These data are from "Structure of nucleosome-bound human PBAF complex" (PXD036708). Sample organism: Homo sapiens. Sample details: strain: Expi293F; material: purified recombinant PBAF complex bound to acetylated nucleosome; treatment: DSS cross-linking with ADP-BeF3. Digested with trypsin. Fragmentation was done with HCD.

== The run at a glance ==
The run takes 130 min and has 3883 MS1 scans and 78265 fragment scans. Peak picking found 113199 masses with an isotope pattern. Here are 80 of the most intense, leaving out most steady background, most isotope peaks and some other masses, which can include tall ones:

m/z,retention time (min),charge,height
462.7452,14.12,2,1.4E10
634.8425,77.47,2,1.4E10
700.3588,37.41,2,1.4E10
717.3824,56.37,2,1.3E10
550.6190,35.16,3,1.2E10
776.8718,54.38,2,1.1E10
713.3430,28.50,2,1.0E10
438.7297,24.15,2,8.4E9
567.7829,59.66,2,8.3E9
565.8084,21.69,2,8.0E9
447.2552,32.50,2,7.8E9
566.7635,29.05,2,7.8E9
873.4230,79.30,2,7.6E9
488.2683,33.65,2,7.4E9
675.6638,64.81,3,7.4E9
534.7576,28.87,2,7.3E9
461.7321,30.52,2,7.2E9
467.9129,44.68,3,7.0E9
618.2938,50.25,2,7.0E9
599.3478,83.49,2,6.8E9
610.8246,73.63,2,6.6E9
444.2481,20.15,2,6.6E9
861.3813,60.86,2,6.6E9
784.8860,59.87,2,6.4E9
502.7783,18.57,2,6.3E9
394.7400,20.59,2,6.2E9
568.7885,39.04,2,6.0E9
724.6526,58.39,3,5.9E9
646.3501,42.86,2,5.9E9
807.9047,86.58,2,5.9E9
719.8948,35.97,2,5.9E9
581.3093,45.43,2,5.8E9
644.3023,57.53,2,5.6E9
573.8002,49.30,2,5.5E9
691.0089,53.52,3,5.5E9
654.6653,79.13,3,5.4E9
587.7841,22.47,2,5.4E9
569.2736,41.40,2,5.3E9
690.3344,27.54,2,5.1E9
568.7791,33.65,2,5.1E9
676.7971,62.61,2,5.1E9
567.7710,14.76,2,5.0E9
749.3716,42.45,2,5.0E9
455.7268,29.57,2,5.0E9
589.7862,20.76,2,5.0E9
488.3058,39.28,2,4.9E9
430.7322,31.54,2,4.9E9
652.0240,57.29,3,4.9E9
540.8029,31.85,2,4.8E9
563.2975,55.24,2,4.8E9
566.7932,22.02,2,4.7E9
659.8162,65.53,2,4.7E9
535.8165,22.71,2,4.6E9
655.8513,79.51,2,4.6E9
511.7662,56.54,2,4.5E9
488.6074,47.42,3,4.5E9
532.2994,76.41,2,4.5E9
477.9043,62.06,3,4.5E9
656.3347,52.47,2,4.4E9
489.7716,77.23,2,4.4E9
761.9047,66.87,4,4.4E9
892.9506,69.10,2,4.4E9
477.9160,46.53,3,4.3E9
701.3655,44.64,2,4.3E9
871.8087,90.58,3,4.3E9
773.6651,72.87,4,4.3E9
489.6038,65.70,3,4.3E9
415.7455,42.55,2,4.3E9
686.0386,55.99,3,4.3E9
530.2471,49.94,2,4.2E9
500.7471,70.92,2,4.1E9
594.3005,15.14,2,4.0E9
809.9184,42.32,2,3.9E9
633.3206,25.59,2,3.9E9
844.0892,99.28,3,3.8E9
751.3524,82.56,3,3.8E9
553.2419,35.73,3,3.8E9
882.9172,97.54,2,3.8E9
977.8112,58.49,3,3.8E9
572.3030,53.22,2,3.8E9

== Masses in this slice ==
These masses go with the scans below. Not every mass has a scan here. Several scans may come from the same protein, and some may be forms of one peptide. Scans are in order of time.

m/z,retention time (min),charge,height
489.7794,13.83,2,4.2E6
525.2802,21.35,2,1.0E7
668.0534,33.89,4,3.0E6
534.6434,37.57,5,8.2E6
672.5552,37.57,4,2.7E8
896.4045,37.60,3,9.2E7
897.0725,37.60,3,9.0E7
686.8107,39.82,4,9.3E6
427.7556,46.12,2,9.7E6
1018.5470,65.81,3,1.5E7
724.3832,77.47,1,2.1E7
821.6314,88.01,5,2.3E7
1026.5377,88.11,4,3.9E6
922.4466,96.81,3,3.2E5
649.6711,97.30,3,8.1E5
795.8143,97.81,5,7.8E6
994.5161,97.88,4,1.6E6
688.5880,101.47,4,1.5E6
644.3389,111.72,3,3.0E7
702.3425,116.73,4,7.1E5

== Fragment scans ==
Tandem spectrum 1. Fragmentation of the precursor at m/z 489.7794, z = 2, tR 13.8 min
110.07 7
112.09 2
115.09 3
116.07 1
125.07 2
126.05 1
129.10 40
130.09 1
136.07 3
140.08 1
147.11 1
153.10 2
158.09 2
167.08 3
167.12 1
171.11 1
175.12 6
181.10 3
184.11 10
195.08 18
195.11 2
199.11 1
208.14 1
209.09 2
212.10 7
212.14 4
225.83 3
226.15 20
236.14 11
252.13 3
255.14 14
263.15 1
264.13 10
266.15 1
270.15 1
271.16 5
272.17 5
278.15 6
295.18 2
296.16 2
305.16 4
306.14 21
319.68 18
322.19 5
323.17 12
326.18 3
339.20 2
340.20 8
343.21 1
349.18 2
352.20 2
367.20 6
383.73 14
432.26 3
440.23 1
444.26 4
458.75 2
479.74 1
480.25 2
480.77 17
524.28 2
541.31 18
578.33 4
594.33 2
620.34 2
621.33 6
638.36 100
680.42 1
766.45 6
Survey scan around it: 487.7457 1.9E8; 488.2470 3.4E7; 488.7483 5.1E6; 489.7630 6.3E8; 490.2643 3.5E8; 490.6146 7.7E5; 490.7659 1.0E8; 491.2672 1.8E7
Peaks accounted for: 112.09 immonium R-NH3; 158.09 y1-NH3; 167.12 internal PP-CO; 171.11 internal PT-CO; 175.12 y1; 181.10 internal PT-H2O; 184.11 a2; 195.08 b2-NH3; 195.11 internal PP; 199.11 internal PT; 212.10 b2; 226.15 internal PK; 252.13 internal PTA-H2O; 255.14 y2-NH3; 270.15 internal PTA; 271.16 y5 2+; 272.17 y2; 278.15 internal PPT-H2O; 296.16 internal PPT; 319.68 y6 2+; 322.19 b3-H2O; 323.17 b3-NH3; 326.18 y3-NH3; 340.20 b3; 343.21 y3; 367.20 internal PPTA; 383.73 y7 2+; 432.26 y8 2+; 444.26 y4; 480.77 prec-NH3 2+; 524.28 y5-NH3; 541.31 y5; 620.34 y6-H2O; 621.33 y6-NH3; 638.36 y6; 766.45 y7
Likeliest peptide: NPKPPTAPR with an M+1 precursor
Match confidence: 0.99
Runners-up: -
Source protein: Histone acetyltransferase KAT2A (KAT2A, Q92830)

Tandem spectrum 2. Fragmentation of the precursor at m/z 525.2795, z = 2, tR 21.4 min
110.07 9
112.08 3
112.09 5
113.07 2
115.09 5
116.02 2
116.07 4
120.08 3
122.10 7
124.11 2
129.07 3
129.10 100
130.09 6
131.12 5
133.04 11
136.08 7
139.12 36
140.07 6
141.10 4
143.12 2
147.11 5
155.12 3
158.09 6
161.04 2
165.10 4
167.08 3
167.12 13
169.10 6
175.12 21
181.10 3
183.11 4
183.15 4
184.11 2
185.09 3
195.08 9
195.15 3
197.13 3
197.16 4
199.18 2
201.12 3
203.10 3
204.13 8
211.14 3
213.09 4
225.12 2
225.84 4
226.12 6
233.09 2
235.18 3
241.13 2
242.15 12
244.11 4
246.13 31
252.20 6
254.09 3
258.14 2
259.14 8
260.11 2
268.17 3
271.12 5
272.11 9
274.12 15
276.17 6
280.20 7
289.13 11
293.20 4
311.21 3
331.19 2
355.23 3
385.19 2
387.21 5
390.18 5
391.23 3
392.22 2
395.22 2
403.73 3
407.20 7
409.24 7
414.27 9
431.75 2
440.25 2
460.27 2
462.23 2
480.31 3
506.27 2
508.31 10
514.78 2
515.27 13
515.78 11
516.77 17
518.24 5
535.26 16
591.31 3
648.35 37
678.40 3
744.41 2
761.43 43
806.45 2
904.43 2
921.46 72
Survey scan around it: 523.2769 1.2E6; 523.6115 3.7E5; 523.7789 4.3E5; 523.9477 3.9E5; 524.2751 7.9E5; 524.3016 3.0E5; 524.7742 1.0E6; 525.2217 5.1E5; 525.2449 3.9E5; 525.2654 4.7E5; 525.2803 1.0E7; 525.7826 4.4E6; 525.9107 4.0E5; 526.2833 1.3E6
Peaks accounted for: 112.09 immonium R-NH3; 133.04 immonium C(cam); 158.09 y1-NH3; 175.12 y1; 259.14 y2-NH3; 271.12 b2-H2O; 272.11 b2-NH3; 276.17 y2; 289.13 b2; 355.23 internal ILQ; 385.19 b3-NH3; 387.21 internal C[Carbamidomethyl]IL; 390.18 y3-NH3; 407.20 y3; 516.77 prec-NH3 2+; 535.26 y4; 648.35 y5; 761.43 y6; 904.43 y7-NH3; 921.46 y7
Likeliest peptide: KC[Carbamidomethyl]ILQMTR
Match confidence: 0.99
Runners-up: -
Source protein: Histone acetyltransferase KAT2A (KAT2A, Q92830)

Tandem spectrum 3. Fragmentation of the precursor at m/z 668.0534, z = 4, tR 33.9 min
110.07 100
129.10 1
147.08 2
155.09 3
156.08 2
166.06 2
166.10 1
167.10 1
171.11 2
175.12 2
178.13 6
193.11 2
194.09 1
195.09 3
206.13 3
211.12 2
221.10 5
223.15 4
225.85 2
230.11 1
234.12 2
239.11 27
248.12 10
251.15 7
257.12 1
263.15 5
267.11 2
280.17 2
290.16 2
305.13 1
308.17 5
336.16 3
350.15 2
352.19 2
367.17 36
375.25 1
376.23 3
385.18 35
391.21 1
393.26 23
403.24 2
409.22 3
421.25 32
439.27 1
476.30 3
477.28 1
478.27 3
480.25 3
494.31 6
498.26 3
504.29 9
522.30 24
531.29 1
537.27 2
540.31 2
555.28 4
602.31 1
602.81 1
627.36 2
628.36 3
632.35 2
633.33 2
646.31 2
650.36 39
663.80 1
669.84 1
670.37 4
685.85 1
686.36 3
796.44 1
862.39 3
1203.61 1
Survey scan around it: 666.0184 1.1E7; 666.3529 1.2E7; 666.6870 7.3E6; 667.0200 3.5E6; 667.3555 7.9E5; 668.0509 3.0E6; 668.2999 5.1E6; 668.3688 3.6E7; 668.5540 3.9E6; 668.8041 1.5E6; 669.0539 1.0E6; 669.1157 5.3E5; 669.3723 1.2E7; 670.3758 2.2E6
Peaks accounted for: nothing assigned
Likeliest peptide: no confident match

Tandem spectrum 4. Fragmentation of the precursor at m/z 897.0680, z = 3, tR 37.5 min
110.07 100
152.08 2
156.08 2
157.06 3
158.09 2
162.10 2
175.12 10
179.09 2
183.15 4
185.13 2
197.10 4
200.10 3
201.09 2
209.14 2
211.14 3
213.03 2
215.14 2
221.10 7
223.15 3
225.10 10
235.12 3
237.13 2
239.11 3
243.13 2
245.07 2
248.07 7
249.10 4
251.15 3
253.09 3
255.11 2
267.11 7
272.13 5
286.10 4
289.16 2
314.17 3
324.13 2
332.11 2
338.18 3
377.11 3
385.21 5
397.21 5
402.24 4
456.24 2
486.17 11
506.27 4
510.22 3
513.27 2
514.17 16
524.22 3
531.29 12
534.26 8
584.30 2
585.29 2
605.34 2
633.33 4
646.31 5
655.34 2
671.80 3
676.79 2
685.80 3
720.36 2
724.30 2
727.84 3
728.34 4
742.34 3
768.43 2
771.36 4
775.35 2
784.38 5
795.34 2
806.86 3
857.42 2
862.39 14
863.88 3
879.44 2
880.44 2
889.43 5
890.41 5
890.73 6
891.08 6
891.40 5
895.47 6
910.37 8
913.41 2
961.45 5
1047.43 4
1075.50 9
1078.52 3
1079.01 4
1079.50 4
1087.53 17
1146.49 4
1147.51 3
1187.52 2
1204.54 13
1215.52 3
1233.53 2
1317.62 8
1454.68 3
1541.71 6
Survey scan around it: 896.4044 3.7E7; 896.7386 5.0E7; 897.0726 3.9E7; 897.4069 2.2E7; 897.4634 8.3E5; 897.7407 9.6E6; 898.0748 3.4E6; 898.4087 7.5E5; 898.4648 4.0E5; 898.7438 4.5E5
Peaks accounted for: 110.07 immonium H; 158.09 y1-NH3; 175.12 y1; 183.15 internal PL-CO; 185.13 internal LA; 197.10 internal SH-CO; 209.14 internal HV-CO; 211.14 internal PL; 215.14 internal LE-CO; 223.15 internal HL-CO; 225.10 internal SH; 235.12 internal HP; 237.13 internal HV; 239.11 internal EH-CO; 243.13 internal LE; 245.07 internal ED; 248.07 b2; 249.10 internal EH-H2O; 251.15 internal HL; 253.09 internal DH; 267.11 internal EH; 272.13 y2-NH3; 289.16 y2; 324.13 internal ADH; 332.11 internal SED; 338.18 internal SHL; 377.11 b3; 397.21 internal PLAD; 402.24 y3; 456.24 internal LENV; 486.17 a4; 514.17 b4; 524.22 b9 2+; 531.29 y4; 534.26 internal PLADH; 633.33 internal PLADHV; 646.31 y5; 676.79 b12-H2O 2+; 685.80 b12 2+; 727.84 y12 2+; 728.34 y12 2+ M+1; 742.34 b13 2+; 771.36 y13 2+; 775.35 y6; 795.34 b7; 806.86 b14 2+; 862.39 y7; 863.88 b15 2+; 889.43 y15 2+; 890.41 prec-H2O 3+; 890.73 prec-NH3 3+; 910.37 b8; 913.41 b16 2+; 961.45 y8; 1047.43 b9; 1075.50 y9; 1078.52 y19-H2O 2+; 1079.01 y19-NH3 2+; 1087.53 y19 2+; 1146.49 b10; 1187.52 y10-NH3; 1204.54 y10; 1215.52 b11-H2O; 1233.53 b11; 1317.62 y11; 1454.68 y12; 1541.71 y13
Likeliest peptide: SC[Carbamidomethyl]EHPLADHVSHLENVSEDEINR with an M+2 precursor
Match confidence: 0.90
Runners-up: -
Source protein: Histone acetyltransferase KAT2A (KAT2A, Q92830)

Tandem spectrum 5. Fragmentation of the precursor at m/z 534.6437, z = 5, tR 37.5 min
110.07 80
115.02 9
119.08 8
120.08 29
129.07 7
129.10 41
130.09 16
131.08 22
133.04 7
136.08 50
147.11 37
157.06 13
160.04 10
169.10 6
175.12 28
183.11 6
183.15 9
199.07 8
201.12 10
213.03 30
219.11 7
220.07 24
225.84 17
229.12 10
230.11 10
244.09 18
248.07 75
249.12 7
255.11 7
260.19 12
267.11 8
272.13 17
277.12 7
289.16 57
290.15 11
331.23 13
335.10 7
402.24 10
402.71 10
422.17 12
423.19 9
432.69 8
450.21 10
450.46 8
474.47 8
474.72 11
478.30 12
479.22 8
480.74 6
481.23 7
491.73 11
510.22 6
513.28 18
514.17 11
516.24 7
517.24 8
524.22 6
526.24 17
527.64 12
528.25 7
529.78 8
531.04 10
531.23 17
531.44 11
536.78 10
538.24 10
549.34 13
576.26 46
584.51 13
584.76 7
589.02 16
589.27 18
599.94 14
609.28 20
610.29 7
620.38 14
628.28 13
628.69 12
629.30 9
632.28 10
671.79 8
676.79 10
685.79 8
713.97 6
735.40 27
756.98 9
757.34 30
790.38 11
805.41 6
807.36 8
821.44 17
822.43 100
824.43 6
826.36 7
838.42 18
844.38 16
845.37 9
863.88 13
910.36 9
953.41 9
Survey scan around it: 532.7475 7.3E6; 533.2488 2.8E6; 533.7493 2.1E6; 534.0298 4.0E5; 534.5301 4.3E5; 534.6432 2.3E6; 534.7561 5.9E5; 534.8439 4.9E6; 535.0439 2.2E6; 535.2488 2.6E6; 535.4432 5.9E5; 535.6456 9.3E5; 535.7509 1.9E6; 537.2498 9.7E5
Peaks accounted for: 110.07 immonium H; 133.04 immonium C(cam); 175.12 y1; 220.07 a2; 248.07 b2; 272.13 y2-NH3; 289.16 y2; 402.24 y3; 513.28 y4; 514.17 b4; 517.24 y22 5+; 524.22 b9 2+; 531.04 prec-H2O 5+; 531.23 prec-NH3 5+; 538.24 b14 3+; 576.26 b15 3+; 584.76 y10-H2O 2+; 609.28 b16 3+; 610.29 y5-H2O; 676.79 b12-H2O 2+; 685.79 b12 2+; 757.34 y6; 826.36 y7-H2O; 844.38 y7; 863.88 b15 2+; 910.36 b8
Likeliest peptide: SC[Carbamidomethyl]EHPLADHVSHLENVSEDE[Dehydrated]INR
Match confidence: 0.65
Runners-up: SC[Carbamidomethyl]EHPLADHVSHLENVSED[Dehydrated]EINR [0.20]
Source protein: Histone acetyltransferase KAT2A (KAT2A, Q92830)

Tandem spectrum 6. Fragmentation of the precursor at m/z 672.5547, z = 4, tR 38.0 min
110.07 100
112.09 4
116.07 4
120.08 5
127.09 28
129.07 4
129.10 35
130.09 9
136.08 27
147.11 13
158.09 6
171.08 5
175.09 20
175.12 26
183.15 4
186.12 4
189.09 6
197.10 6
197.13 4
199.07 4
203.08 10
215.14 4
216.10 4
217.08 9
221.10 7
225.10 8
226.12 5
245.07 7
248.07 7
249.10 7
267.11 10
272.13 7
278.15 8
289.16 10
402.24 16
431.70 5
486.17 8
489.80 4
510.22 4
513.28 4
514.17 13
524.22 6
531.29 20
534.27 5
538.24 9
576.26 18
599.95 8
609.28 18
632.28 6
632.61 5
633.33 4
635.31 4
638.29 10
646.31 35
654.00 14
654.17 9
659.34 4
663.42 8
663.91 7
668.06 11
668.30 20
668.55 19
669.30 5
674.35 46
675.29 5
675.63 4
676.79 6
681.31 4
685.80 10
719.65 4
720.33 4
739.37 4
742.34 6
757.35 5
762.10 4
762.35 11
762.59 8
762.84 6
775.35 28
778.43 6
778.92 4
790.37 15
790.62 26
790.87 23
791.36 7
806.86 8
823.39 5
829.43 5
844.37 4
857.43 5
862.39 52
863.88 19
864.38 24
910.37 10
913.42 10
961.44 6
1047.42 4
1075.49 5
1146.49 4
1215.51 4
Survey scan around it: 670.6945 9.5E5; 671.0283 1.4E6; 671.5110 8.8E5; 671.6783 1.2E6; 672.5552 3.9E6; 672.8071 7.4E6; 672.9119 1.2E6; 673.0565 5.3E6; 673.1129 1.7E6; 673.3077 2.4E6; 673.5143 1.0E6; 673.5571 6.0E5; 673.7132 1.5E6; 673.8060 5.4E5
Peaks accounted for: 110.07 immonium H; 112.09 immonium R-NH3; 158.09 y1-NH3; 175.12 y1; 189.09 internal SE-CO; 197.10 internal SH-CO; 199.07 internal SE-H2O; 217.08 internal SE; 225.10 internal SH; 245.07 internal ED; 248.07 b2; 249.10 internal EH-H2O; 267.11 internal EH; 272.13 y2-NH3; 289.16 y2; 402.24 y3; 431.70 y7 2+; 486.17 a4; 513.28 y4-H2O; 514.17 b4; 524.22 b9 2+; 531.29 y4; 534.27 internal PLADH; 538.24 b14 3+; 576.26 b15 3+; 609.28 b16 3+; 633.33 internal PLADHV; 638.29 b17 3+; 646.31 y5; 668.30 prec-NH3 4+; 668.55 prec-NH3 4+ M+1; 676.79 b12-H2O 2+; 681.31 b18 3+; 685.80 b12 2+; 719.65 b19 3+; 742.34 b13 2+; 757.35 y6-H2O; 762.35 y13-H2O 2+; 775.35 y6; 806.86 b14 2+; 844.37 y7-H2O; 862.39 y7; 863.88 b15 2+; 864.38 b15 2+ M+1; 910.37 b8; 913.42 b16 2+; 1047.42 b9; 1075.49 y9; 1146.49 b10; 1215.51 b11-H2O
Likeliest peptide: SC[Carbamidomethyl]EHPLADHVSHLENVSEDEINR
Match confidence: 0.99
Runners-up: -
Source protein: Histone acetyltransferase KAT2A (KAT2A, Q92830)

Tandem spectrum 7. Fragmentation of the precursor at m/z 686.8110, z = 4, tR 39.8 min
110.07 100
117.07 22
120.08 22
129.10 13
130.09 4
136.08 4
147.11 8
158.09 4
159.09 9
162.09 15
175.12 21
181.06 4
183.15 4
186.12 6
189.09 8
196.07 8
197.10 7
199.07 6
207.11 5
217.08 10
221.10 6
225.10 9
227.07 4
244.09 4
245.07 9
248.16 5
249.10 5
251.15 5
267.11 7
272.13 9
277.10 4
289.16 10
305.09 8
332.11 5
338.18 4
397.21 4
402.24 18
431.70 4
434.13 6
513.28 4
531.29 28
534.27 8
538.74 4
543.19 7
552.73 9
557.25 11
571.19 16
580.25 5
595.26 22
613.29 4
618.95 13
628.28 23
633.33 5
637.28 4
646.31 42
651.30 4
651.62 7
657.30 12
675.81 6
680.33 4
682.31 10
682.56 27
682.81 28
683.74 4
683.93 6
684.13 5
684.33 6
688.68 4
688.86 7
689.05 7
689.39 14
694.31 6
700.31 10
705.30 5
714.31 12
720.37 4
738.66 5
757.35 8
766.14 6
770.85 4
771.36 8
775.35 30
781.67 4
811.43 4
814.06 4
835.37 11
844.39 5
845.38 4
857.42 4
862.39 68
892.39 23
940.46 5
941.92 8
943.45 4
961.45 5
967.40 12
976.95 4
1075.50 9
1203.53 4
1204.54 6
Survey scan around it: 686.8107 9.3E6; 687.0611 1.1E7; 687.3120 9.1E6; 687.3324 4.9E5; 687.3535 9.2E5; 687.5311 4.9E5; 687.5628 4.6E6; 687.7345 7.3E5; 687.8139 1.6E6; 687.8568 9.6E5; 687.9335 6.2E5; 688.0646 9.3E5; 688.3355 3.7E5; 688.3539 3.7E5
Against scan 6, the neutral mass is about 57.03 Da heavier. Shared peaks include scan 6's y2, y3, y4, y5, y6, y7, y7 2+ and y9. Moved by the same mass, divided by the ion's charge: scan 6's b2 to 305.09, b4 to 571.19, b8 to 967.40, b9 2+ to 552.73, b10 to 1203.53.
Peaks accounted for: 110.07 immonium H; 117.07 a1; 158.09 y1-NH3; 175.12 y1; 189.09 internal SE-CO; 197.10 internal SH-CO; 199.07 internal SE-H2O; 217.08 internal SE; 225.10 internal SH; 227.07 internal ED-H2O; 244.09 internal EN; 245.07 internal ED; 249.10 internal EH-H2O; 251.15 internal HL; 267.11 internal EH; 272.13 y2-NH3; 277.10 a2; 289.16 y2; 305.09 b2; 332.11 internal SED; 338.18 internal SHL; 397.21 internal PLAD; 402.24 y3; 431.70 y7 2+; 434.13 b3; 513.28 y4-H2O; 531.29 y4; 534.27 internal PLADH; 543.19 a4; 552.73 b9 2+; 557.25 b14 3+; 571.19 b4; 595.26 b15 3+; 628.28 b16 3+; 633.33 internal PLADHV; 646.31 y5; 657.30 b17 3+; 682.31 prec-H2O 4+; 682.56 prec-NH3 4+; 682.81 prec-NH3 4+ M+1; 700.31 b18 3+; 705.30 b12-H2O 2+; 714.31 b12 2+; 738.66 b19 3+; 757.35 y6-H2O; 770.85 b13 2+; 771.36 y13 2+; 775.35 y6; 781.67 b20 3+; 814.06 y21 3+; 835.37 b14 2+; 844.39 y7-H2O; 862.39 y7; 892.39 b15 2+; 941.92 b16 2+; 943.45 y8-H2O; 961.45 y8; 967.40 b8; 1075.50 y9; 1203.53 b10; 1204.54 y10
Likeliest peptide: [Carbamidomethyl]-SC[Carbamidomethyl]EHPLADHVSHLENVSEDEINR
Match confidence: 0.90
Runners-up: -
Source protein: Histone acetyltransferase KAT2A (KAT2A, Q92830)

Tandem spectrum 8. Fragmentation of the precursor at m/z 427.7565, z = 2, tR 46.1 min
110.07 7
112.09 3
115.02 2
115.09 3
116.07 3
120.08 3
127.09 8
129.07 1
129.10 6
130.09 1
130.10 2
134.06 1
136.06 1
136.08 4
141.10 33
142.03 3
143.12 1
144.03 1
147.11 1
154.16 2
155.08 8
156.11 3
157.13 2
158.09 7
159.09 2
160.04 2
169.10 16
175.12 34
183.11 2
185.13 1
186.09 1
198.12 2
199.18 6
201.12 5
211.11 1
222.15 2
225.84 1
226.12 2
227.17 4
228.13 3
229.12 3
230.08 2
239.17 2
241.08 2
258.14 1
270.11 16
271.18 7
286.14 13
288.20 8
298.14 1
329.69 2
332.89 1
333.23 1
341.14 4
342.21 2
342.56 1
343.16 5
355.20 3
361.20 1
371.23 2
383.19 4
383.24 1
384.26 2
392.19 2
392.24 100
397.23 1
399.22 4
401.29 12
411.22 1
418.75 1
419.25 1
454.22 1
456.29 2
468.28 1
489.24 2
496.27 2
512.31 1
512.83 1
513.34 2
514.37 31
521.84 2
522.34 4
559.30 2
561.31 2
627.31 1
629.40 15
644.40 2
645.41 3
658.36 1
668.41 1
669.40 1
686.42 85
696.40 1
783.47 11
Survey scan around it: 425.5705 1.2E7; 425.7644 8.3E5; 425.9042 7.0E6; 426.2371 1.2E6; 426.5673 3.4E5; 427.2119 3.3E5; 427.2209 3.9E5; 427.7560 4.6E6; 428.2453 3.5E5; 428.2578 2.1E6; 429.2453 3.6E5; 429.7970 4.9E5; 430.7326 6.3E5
Peaks accounted for: nothing assigned
Likeliest peptide: no reliable match

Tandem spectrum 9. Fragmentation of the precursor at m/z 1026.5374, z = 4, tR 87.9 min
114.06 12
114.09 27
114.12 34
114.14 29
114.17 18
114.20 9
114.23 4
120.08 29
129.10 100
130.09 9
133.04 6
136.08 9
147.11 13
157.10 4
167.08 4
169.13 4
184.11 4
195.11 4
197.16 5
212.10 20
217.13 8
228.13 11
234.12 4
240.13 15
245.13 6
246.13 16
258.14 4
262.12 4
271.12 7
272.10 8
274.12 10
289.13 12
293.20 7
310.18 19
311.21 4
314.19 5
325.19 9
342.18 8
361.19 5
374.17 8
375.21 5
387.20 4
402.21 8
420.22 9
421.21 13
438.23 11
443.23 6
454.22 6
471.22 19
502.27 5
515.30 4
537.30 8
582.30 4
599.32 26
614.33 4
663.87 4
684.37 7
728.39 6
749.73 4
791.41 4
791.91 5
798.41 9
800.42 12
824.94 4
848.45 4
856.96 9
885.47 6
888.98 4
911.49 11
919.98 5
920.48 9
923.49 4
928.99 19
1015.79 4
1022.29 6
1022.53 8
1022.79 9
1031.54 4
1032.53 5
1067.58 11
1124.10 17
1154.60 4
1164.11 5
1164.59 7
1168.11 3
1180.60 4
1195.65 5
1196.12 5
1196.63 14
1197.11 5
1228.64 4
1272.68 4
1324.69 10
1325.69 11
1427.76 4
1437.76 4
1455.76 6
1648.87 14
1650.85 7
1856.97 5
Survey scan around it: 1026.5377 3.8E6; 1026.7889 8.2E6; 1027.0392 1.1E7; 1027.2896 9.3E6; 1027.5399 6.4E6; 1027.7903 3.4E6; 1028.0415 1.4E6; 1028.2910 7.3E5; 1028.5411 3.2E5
Peaks accounted for: 120.08 immonium F; 129.10 y1-H2O; 130.09 y1-NH3; 133.04 immonium C(cam); 136.08 immonium Y; 147.11 y1; 240.13 internal GSL-H2O; 258.14 internal GSL; 271.12 b2-H2O; 272.10 b2-NH3; 289.13 b2; 310.18 y2; 325.19 internal PNI; 342.18 internal PPF; 361.19 internal NFV; 374.17 internal PFE; 387.20 internal C[Carbamidomethyl]IL; 402.21 b3; 420.22 y3-H2O; 421.21 y3-NH3; 438.23 y3; 471.22 internal PPFE; 502.27 internal PFEK; 515.30 b4; 537.30 y4; 599.32 internal PPFEK; 614.33 b10 2+; 663.87 b11 2+; 684.37 y5; 728.39 b12 2+; 749.73 y19 3+; 791.41 b14-H2O 2+; 791.91 b14-NH3 2+; 798.41 y6; 800.42 b14 2+; 824.94 y14 2+; 848.45 b15-NH3 2+; 856.96 b15 2+; 885.47 b16 2+; 888.98 y15 2+; 911.49 y7; 919.98 b17-H2O 2+; 920.48 b17-NH3 2+; 928.99 b17 2+; 1022.29 prec-NH3 4+; 1022.53 prec-NH3 4+ M+1; 1022.79 prec-NH3 4+ M+2; 1031.54 b8; 1067.58 y9; 1124.10 y19 2+; 1164.11 b21 2+; 1195.65 y10; 1196.12 y21 2+; 1196.63 y21 2+ M+1; 1324.69 y11; 1325.69 y35 3+; 1437.76 y12; 1648.87 y14; 1856.97 b17
Likeliest peptide: KC[Carbamidomethyl]ILQMTRPVVEGSLGSPPFEKPNIEQGVLNFVQYK
Match confidence: 0.99
Runners-up: -
Source protein: Histone acetyltransferase KAT2A (KAT2A, Q92830)

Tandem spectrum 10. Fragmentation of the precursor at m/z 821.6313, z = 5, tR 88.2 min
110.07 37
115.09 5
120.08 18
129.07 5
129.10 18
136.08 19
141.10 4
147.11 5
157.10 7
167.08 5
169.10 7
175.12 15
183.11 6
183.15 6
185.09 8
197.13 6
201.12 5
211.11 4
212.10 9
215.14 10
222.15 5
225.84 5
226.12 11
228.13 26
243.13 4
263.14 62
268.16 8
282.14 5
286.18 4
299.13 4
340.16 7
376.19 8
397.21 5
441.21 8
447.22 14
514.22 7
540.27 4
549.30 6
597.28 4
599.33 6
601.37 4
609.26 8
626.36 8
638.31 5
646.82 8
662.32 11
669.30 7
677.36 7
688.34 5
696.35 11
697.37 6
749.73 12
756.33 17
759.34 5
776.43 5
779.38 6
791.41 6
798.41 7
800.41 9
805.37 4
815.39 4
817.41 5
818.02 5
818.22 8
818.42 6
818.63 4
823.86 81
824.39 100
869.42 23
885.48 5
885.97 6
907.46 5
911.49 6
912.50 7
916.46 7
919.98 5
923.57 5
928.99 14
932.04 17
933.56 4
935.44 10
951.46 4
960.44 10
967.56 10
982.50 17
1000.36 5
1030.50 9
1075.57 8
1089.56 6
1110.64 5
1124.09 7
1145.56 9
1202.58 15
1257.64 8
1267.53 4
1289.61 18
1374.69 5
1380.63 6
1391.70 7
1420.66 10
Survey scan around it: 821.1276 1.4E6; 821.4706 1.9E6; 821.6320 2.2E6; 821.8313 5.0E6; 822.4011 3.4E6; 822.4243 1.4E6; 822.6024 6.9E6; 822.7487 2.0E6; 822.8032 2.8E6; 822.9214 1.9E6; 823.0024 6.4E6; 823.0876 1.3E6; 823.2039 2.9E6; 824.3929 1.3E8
Peaks accounted for: 120.08 immonium F; 129.10 y1-H2O; 136.08 immonium Y; 147.11 y1; 211.11 y3-NH3 2+; 749.73 y19 3+; 791.41 b14-H2O 2+; 798.41 y6; 800.41 b14 2+; 818.02 prec-NH3 5+; 818.22 prec-NH3 5+ M+1; 818.42 prec-NH3 5+ M+2; 911.49 y7; 912.50 y7 M+1; 919.98 b17-H2O 2+; 928.99 b17 2+; 1075.57 y18 2+; 1124.09 y19 2+
Likeliest peptide: KC[Carbamidomethyl]ILQMTRPVVEGSLGSPPFEKPNIEQGVLNFVQYK with an M+1 precursor
Match confidence: 0.60
Runners-up: -
Source protein: Histone acetyltransferase KAT2A (KAT2A, Q92830), if the peptide is right

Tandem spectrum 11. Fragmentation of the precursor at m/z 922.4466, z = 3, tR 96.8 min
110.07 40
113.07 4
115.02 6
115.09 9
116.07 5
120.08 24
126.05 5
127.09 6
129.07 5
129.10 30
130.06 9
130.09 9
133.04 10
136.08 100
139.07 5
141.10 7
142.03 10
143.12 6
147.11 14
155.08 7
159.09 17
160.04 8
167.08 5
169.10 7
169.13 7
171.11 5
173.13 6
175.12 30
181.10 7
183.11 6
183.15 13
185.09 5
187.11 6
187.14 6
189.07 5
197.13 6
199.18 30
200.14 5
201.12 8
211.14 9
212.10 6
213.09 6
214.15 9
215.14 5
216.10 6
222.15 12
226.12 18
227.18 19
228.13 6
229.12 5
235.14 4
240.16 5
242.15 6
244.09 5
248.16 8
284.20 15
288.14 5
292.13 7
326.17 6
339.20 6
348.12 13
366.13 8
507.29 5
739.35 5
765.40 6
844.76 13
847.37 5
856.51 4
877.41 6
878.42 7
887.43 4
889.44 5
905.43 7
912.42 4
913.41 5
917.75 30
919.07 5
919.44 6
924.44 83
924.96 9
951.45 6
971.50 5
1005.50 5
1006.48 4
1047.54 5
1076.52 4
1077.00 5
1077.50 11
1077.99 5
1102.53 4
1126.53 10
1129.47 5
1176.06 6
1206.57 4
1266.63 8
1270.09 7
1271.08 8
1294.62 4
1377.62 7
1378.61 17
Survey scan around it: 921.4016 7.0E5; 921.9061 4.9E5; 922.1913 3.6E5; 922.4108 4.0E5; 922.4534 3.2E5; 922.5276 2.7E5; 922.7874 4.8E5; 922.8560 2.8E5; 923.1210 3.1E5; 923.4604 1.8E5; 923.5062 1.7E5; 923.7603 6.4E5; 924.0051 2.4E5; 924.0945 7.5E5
Peaks accounted for: 110.07 immonium H; 116.07 y2-NH3 2+; 120.08 immonium F; 129.10 y1-H2O; 130.09 y1-NH3; 147.11 y1; 199.18 a2; 227.18 b2; 248.16 y2; 284.20 b3; 905.43 y15 2+; 1077.00 y18 2+; 1077.50 y18 2+ M+1; 1126.53 y19 2+; 1176.06 y20 2+; 1270.09 y22 2+
Likeliest peptide: LLGMVVDVENLFM[Oxidation]SVHKEEDTDTK
Match confidence: 0.90
Runners-up: -
Source protein: Histone acetyltransferase KAT2A (KAT2A, Q92830)

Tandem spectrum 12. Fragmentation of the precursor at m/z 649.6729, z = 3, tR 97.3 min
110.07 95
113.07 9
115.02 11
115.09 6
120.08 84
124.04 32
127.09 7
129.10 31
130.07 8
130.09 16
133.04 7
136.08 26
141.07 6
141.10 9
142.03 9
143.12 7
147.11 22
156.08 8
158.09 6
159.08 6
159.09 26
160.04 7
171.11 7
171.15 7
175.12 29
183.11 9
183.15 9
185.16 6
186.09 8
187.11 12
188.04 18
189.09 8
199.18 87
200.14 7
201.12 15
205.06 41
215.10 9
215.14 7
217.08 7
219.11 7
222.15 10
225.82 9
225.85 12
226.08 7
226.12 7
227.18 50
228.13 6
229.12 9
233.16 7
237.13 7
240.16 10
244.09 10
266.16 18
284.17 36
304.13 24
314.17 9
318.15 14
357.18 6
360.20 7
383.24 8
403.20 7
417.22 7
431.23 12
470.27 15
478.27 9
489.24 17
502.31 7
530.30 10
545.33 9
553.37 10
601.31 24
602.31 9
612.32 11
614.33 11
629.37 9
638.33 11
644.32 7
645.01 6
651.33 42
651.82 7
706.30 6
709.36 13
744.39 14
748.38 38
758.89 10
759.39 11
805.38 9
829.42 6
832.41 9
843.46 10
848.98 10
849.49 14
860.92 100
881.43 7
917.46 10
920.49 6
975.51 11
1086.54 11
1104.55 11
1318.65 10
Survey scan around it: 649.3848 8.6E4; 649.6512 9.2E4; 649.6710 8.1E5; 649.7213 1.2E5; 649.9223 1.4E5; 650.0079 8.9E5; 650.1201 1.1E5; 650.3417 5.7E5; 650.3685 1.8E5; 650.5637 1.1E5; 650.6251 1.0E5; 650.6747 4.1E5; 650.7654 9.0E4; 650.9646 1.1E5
Relative to scan 11, this peptide measures about 818.32 Da lighter. Shared peaks include that scan's b2 and y1. Shifted by that mass, divided by the ion's charge: that scan's y22 2+ to 860.92 (y15 2+ here).
Peaks accounted for: 110.07 immonium H; 120.08 immonium F; 129.10 y1-H2O; 130.09 y1-NH3; 143.12 internal LG-CO; 147.11 y1; 171.11 internal LG; 187.11 internal SV; 199.18 a2; 200.14 internal NL-CO; 201.12 internal VE-CO; 205.06 internal GM[Oxidation]; 215.10 internal VD; 226.08 internal EN-H2O; 227.18 b2; 228.13 internal NL; 229.12 internal VE; 237.13 internal VH; 244.09 internal EN; 266.16 y2-H2O; 304.13 internal GM[Oxidation]V; 314.17 internal VVD; 318.15 internal LGM[Oxidation]; 357.18 internal ENL; 383.24 y3; 403.20 internal GM[Oxidation]VV; 417.22 internal LGM[Oxidation]V; 431.23 b4; 470.27 y4; 502.31 a5; 530.30 b5; 601.31 y5; 602.31 y10 2+; 629.37 b6; 709.36 y12 2+; 744.39 b7; 748.38 y6; 758.89 y13 2+; 759.39 y13 2+ M+1; 832.41 y14 2+; 843.46 b8; 860.92 y15 2+; 917.46 y16 2+; 975.51 y8; 1086.54 b10; 1104.55 y9; 1318.65 y11
Likeliest peptide: LLGM[Oxidation]VVDVENLFMSVHK
Match confidence: 0.99
Runners-up: -
Source protein: Histone acetyltransferase KAT2A (KAT2A, Q92830)

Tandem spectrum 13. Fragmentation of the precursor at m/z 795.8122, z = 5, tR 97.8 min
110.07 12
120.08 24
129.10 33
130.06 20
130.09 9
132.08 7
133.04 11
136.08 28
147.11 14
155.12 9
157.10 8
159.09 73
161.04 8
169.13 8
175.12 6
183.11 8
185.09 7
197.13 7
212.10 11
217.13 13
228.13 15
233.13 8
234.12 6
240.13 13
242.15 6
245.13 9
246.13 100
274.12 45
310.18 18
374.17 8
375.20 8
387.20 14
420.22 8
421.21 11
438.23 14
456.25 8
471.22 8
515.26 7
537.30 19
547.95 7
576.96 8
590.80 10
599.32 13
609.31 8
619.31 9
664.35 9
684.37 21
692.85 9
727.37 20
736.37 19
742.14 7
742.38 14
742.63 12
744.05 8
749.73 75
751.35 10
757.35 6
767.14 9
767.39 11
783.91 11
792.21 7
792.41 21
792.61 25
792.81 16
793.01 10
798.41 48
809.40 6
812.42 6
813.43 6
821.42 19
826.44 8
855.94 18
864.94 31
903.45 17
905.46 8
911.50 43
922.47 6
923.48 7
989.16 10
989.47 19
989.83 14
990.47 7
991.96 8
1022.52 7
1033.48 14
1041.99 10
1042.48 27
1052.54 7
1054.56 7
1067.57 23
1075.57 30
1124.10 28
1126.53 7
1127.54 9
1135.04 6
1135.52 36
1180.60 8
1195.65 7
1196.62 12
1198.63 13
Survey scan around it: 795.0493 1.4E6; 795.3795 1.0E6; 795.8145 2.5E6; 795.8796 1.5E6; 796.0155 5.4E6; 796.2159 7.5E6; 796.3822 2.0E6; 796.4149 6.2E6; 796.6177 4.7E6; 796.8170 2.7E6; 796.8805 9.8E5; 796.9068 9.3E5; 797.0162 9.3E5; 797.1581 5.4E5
Compared with scan 9, the neutral mass is about 128.10 Da lighter. Recurring here: scan 9's y3, y4, y5, y6, y7, y10, y19 2+ and y19 3+. Moved by the same mass, divided by the ion's charge: scan 9's b3 to 274.12 (b2 here), b4 to 387.20 (b3 here), b8 to 903.45 (b7 here), b12 2+ to 664.35 (b11 2+ here), b14 2+ to 736.37 (b13 2+ here).
Peaks accounted for: 120.08 immonium F; 129.10 y1-H2O; 130.09 y1-NH3; 133.04 a1; 136.08 immonium Y; 147.11 y1; 157.10 internal GV; 169.13 internal PV-CO; 185.09 internal SP; 197.13 internal PV; 212.10 internal PN; 217.13 internal PF-CO; 228.13 internal NI; 242.15 internal LQ; 245.13 internal PF; 246.13 a2; 274.12 b2; 310.18 y2; 374.17 internal PFE; 375.20 internal LNF; 387.20 b3; 420.22 y3-H2O; 421.21 y3-NH3; 438.23 y3; 456.25 y7 2+; 471.22 internal PPFE; 515.26 b4; 537.30 y4; 599.32 internal PPFEK; 664.35 b11 2+; 684.37 y5; 692.85 b12 2+; 727.37 b13-H2O 2+; 736.37 b13 2+; 749.73 y19 3+; 783.91 b14-H2O 2+; 792.21 prec-H2O 5+; 792.41 prec-NH3 5+; 792.61 prec-NH3 5+ M+1; 792.81 prec-NH3 5+ M+2; 793.01 prec-NH3 5+ M+3; 798.41 y6; 812.42 b15-H2O 2+; 821.42 b15 2+; 855.94 b16-H2O 2+; 864.94 b16 2+; 903.45 b7; 911.50 y7; 989.16 b27 3+; 1075.57 y18 2+; 1124.10 y19 2+; 1195.65 y10; 1198.63 b10
Likeliest peptide: C[Carbamidomethyl]ILQMTRPVVEGSLGSPPFEKPNIEQGVLNFVQYK
Match confidence: 0.99
Runners-up: -
Source protein: Histone acetyltransferase KAT2A (KAT2A, Q92830)

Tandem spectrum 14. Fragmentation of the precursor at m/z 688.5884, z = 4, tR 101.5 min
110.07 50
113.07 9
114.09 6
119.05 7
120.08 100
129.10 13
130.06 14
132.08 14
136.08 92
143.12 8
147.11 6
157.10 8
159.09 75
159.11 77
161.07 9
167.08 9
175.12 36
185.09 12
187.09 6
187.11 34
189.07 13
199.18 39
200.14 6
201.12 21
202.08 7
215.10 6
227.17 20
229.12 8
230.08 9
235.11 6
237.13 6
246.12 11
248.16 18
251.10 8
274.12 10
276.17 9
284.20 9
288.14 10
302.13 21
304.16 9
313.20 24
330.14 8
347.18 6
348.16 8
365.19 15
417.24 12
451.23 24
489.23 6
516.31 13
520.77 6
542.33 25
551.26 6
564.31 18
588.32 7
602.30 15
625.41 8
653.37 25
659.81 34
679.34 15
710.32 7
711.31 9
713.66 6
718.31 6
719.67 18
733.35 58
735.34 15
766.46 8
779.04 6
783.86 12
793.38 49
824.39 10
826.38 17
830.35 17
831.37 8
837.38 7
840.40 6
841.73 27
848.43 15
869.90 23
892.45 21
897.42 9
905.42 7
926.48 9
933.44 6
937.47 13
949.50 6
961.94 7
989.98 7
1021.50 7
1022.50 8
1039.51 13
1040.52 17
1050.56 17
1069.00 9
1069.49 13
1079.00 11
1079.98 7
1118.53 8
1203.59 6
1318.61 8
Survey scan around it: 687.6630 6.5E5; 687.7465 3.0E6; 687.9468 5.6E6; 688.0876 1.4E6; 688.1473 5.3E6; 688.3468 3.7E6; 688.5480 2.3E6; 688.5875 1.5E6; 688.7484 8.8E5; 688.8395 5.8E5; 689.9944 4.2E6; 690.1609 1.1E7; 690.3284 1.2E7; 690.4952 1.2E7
Peaks accounted for: 110.07 immonium H; 120.08 immonium F; 129.10 y1-H2O; 147.11 y1; 199.18 a2; 227.17 b2; 248.16 y2; 284.20 b3; 288.14 internal GMV; 710.32 y12 2+; 779.04 y20 3+; 783.86 y13 2+; 840.40 y14 2+; 841.73 y22 3+; 897.42 y15 2+; 961.94 y16 2+; 1069.00 y18 2+; 1069.49 y18 2+ M+1; 1118.53 y19 2+; 1318.61 y23 2+
Likeliest peptide: LLGMVVDVENLFMSVHKEEDTDTK with an M+2 precursor
Match confidence: 0.98
Runners-up: -
Source protein: Histone acetyltransferase KAT2A (KAT2A, Q92830)

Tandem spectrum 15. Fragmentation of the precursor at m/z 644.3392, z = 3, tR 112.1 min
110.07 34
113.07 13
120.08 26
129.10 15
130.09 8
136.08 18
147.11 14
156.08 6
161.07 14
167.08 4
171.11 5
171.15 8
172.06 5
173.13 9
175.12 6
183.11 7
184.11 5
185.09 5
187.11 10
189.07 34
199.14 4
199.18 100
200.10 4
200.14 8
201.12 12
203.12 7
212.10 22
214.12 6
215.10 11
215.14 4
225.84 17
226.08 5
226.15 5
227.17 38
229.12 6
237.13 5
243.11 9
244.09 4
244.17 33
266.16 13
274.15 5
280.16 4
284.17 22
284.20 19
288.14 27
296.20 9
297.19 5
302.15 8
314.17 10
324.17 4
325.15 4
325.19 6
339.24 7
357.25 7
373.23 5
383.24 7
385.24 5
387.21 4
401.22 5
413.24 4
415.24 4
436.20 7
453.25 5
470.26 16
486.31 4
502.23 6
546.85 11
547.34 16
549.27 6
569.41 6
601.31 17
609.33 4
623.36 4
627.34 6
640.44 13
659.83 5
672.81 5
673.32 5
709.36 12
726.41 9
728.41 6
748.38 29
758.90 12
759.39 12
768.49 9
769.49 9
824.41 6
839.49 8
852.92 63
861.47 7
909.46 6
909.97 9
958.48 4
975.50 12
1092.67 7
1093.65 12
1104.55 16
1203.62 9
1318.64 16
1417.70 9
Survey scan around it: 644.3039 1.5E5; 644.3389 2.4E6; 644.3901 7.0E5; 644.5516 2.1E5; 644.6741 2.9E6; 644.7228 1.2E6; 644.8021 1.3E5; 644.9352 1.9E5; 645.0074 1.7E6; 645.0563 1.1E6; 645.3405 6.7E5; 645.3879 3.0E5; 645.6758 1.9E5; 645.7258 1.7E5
Against scan 12, the neutral mass is about 16.00 Da lighter. The peaks in common include that scan's y4, y5, y6, y8, y9, y11, y12 2+ and y13 2+. Shifted by that mass, divided by the ion's charge: that scan's b4 to 415.24, y14 2+ to 824.41, y15 2+ to 852.92, y16 2+ to 909.46.
Peaks accounted for: 110.07 immonium H; 120.08 immonium F; 129.10 y1-H2O; 130.09 y1-NH3; 147.11 y1; 161.07 internal GM-CO; 171.11 internal LG; 171.15 internal VV-CO; 187.11 internal SV; 189.07 internal GM; 199.14 internal VV; 199.18 a2; 215.10 internal VD; 226.08 internal EN-H2O; 227.17 b2; 237.13 internal VH; 244.09 internal EN; 266.16 y2-H2O; 284.17 y2; 284.20 b3; 288.14 internal GMV; 302.15 internal LGM; 314.17 internal VVD; 324.17 internal SVH; 383.24 y3; 387.21 internal GMVV; 401.22 internal LGMV; 413.24 internal VVDV; 415.24 b4; 453.25 y4-NH3; 470.26 y4; 601.31 y5; 659.83 y11 2+; 709.36 y12 2+; 728.41 b7; 748.38 y6; 758.90 y13 2+; 824.41 y14 2+; 852.92 y15 2+; 861.47 y7; 909.46 y16 2+; 958.48 y8-NH3; 975.50 y8; 1104.55 y9; 1203.62 y10; 1318.64 y11; 1417.70 y12
Likeliest peptide: LLGMVVDVENLFMSVHK
Match confidence: 0.99
Runners-up: -
Source protein: Histone acetyltransferase KAT2A (KAT2A, Q92830)

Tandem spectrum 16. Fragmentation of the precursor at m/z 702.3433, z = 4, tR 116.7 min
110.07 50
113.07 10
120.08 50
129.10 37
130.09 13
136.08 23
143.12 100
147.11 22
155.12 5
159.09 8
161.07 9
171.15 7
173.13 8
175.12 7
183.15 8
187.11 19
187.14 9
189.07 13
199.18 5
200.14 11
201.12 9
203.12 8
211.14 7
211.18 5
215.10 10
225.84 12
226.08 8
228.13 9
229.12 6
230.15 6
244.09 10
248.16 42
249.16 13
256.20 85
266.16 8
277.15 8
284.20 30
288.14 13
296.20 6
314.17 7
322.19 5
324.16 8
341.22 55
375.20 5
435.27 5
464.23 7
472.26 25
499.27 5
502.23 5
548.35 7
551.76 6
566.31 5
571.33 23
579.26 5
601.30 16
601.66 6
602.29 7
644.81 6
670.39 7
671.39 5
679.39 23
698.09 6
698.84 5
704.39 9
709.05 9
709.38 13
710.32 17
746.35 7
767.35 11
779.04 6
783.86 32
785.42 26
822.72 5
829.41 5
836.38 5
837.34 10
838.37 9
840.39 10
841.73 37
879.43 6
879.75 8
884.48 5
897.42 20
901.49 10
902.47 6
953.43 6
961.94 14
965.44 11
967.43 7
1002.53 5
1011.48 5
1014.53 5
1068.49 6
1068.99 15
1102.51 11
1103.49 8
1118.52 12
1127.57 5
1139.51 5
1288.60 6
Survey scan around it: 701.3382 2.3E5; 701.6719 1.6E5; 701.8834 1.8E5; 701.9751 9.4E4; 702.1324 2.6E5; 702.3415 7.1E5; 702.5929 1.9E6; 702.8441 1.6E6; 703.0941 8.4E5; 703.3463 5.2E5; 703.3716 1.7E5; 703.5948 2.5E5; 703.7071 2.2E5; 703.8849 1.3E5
Peaks accounted for: 110.07 immonium H; 120.08 immonium F; 129.10 y1-H2O; 130.09 y1-NH3; 143.12 a1; 147.11 y1; 161.07 internal GM-CO; 187.11 internal SV; 189.07 internal GM; 200.14 internal NL-CO; 201.12 internal VE-CO; 215.10 internal VD; 226.08 internal EN-H2O; 228.13 internal NL; 229.12 internal VE; 230.15 y2-H2O; 244.09 internal EN; 248.16 y2; 256.20 a2; 266.16 internal HK; 284.20 b2; 288.14 internal GMV; 314.17 internal VVD; 341.22 b3; 375.20 internal NLF; 464.23 y4; 472.26 b4; 551.76 y9 2+; 571.33 b5; 579.26 y5; 601.30 y10 2+; 644.81 y11 2+; 670.39 b6; 698.09 prec-NH3 4+; 710.32 y12 2+; 779.04 y20 3+; 783.86 y13 2+; 785.42 b7; 822.72 y21 3+; 837.34 y7; 840.39 y14 2+; 841.73 y22 3+; 879.43 y23 3+; 884.48 b8; 897.42 y15 2+; 953.43 y16-NH3 2+; 961.94 y16 2+; 965.44 y8; 1011.48 y17 2+; 1068.99 y18 2+; 1102.51 y9; 1118.52 y19 2+; 1127.57 b10; 1288.60 y11
Likeliest peptide: [Carbamidomethyl]-LLGMVVDVENLFMSVHKEEDTDTK
Match confidence: 0.80
Runners-up: -
Source protein: Histone acetyltransferase KAT2A (KAT2A, Q92830), if the peptide is right

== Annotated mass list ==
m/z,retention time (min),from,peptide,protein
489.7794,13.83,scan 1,NPKPPTAPR with an M+1 precursor,KAT2A
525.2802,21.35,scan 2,KC[Carbamidomethyl]ILQMTR,KAT2A
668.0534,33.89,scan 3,not assigned,-
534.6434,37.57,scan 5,SC[Carbamidomethyl]EHPLADHVSHLENVSEDE[Dehydrated]INR (site uncertain),KAT2A
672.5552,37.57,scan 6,SC[Carbamidomethyl]EHPLADHVSHLENVSEDEINR,KAT2A
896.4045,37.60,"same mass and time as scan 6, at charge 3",SC[Carbamidomethyl]EHPLADHVSHLENVSEDEINR,KAT2A
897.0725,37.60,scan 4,SC[Carbamidomethyl]EHPLADHVSHLENVSEDEINR with an M+2 precursor,KAT2A
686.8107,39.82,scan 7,[Carbamidomethyl]-SC[Carbamidomethyl]EHPLADHVSHLENVSEDEINR,KAT2A
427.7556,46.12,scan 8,not assigned,-
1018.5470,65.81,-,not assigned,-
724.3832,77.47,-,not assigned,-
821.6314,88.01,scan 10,KC[Carbamidomethyl]ILQMTRPVVEGSLGSPPFEKPNIEQGVLNFVQYK with an M+1 precursor (uncertain),"KAT2A, if the peptide is right"
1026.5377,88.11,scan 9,KC[Carbamidomethyl]ILQMTRPVVEGSLGSPPFEKPNIEQGVLNFVQYK,KAT2A
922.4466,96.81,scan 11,LLGMVVDVENLFM[Oxidation]SVHKEEDTDTK,KAT2A
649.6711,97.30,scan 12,LLGM[Oxidation]VVDVENLFMSVHK,KAT2A
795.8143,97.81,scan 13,C[Carbamidomethyl]ILQMTRPVVEGSLGSPPFEKPNIEQGVLNFVQYK,KAT2A
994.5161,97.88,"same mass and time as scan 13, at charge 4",C[Carbamidomethyl]ILQMTRPVVEGSLGSPPFEKPNIEQGVLNFVQYK,KAT2A
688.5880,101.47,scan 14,LLGMVVDVENLFMSVHKEEDTDTK with an M+2 precursor,KAT2A
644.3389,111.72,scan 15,LLGMVVDVENLFMSVHK,KAT2A
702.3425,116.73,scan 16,[Carbamidomethyl]-LLGMVVDVENLFMSVHKEEDTDTK (uncertain),"KAT2A, if the peptide is right"

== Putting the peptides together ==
- Scans 1, 2, 4, 5, 6, 7, 9, 11, 12, 13, 14 and 15: 7 peptides of Histone acetyltransferase KAT2A (KAT2A, Q92830). These scans cover residues 125-133, 149-195 and 207-242 of its 837 residues. Scans 10 and 16 may belong here too.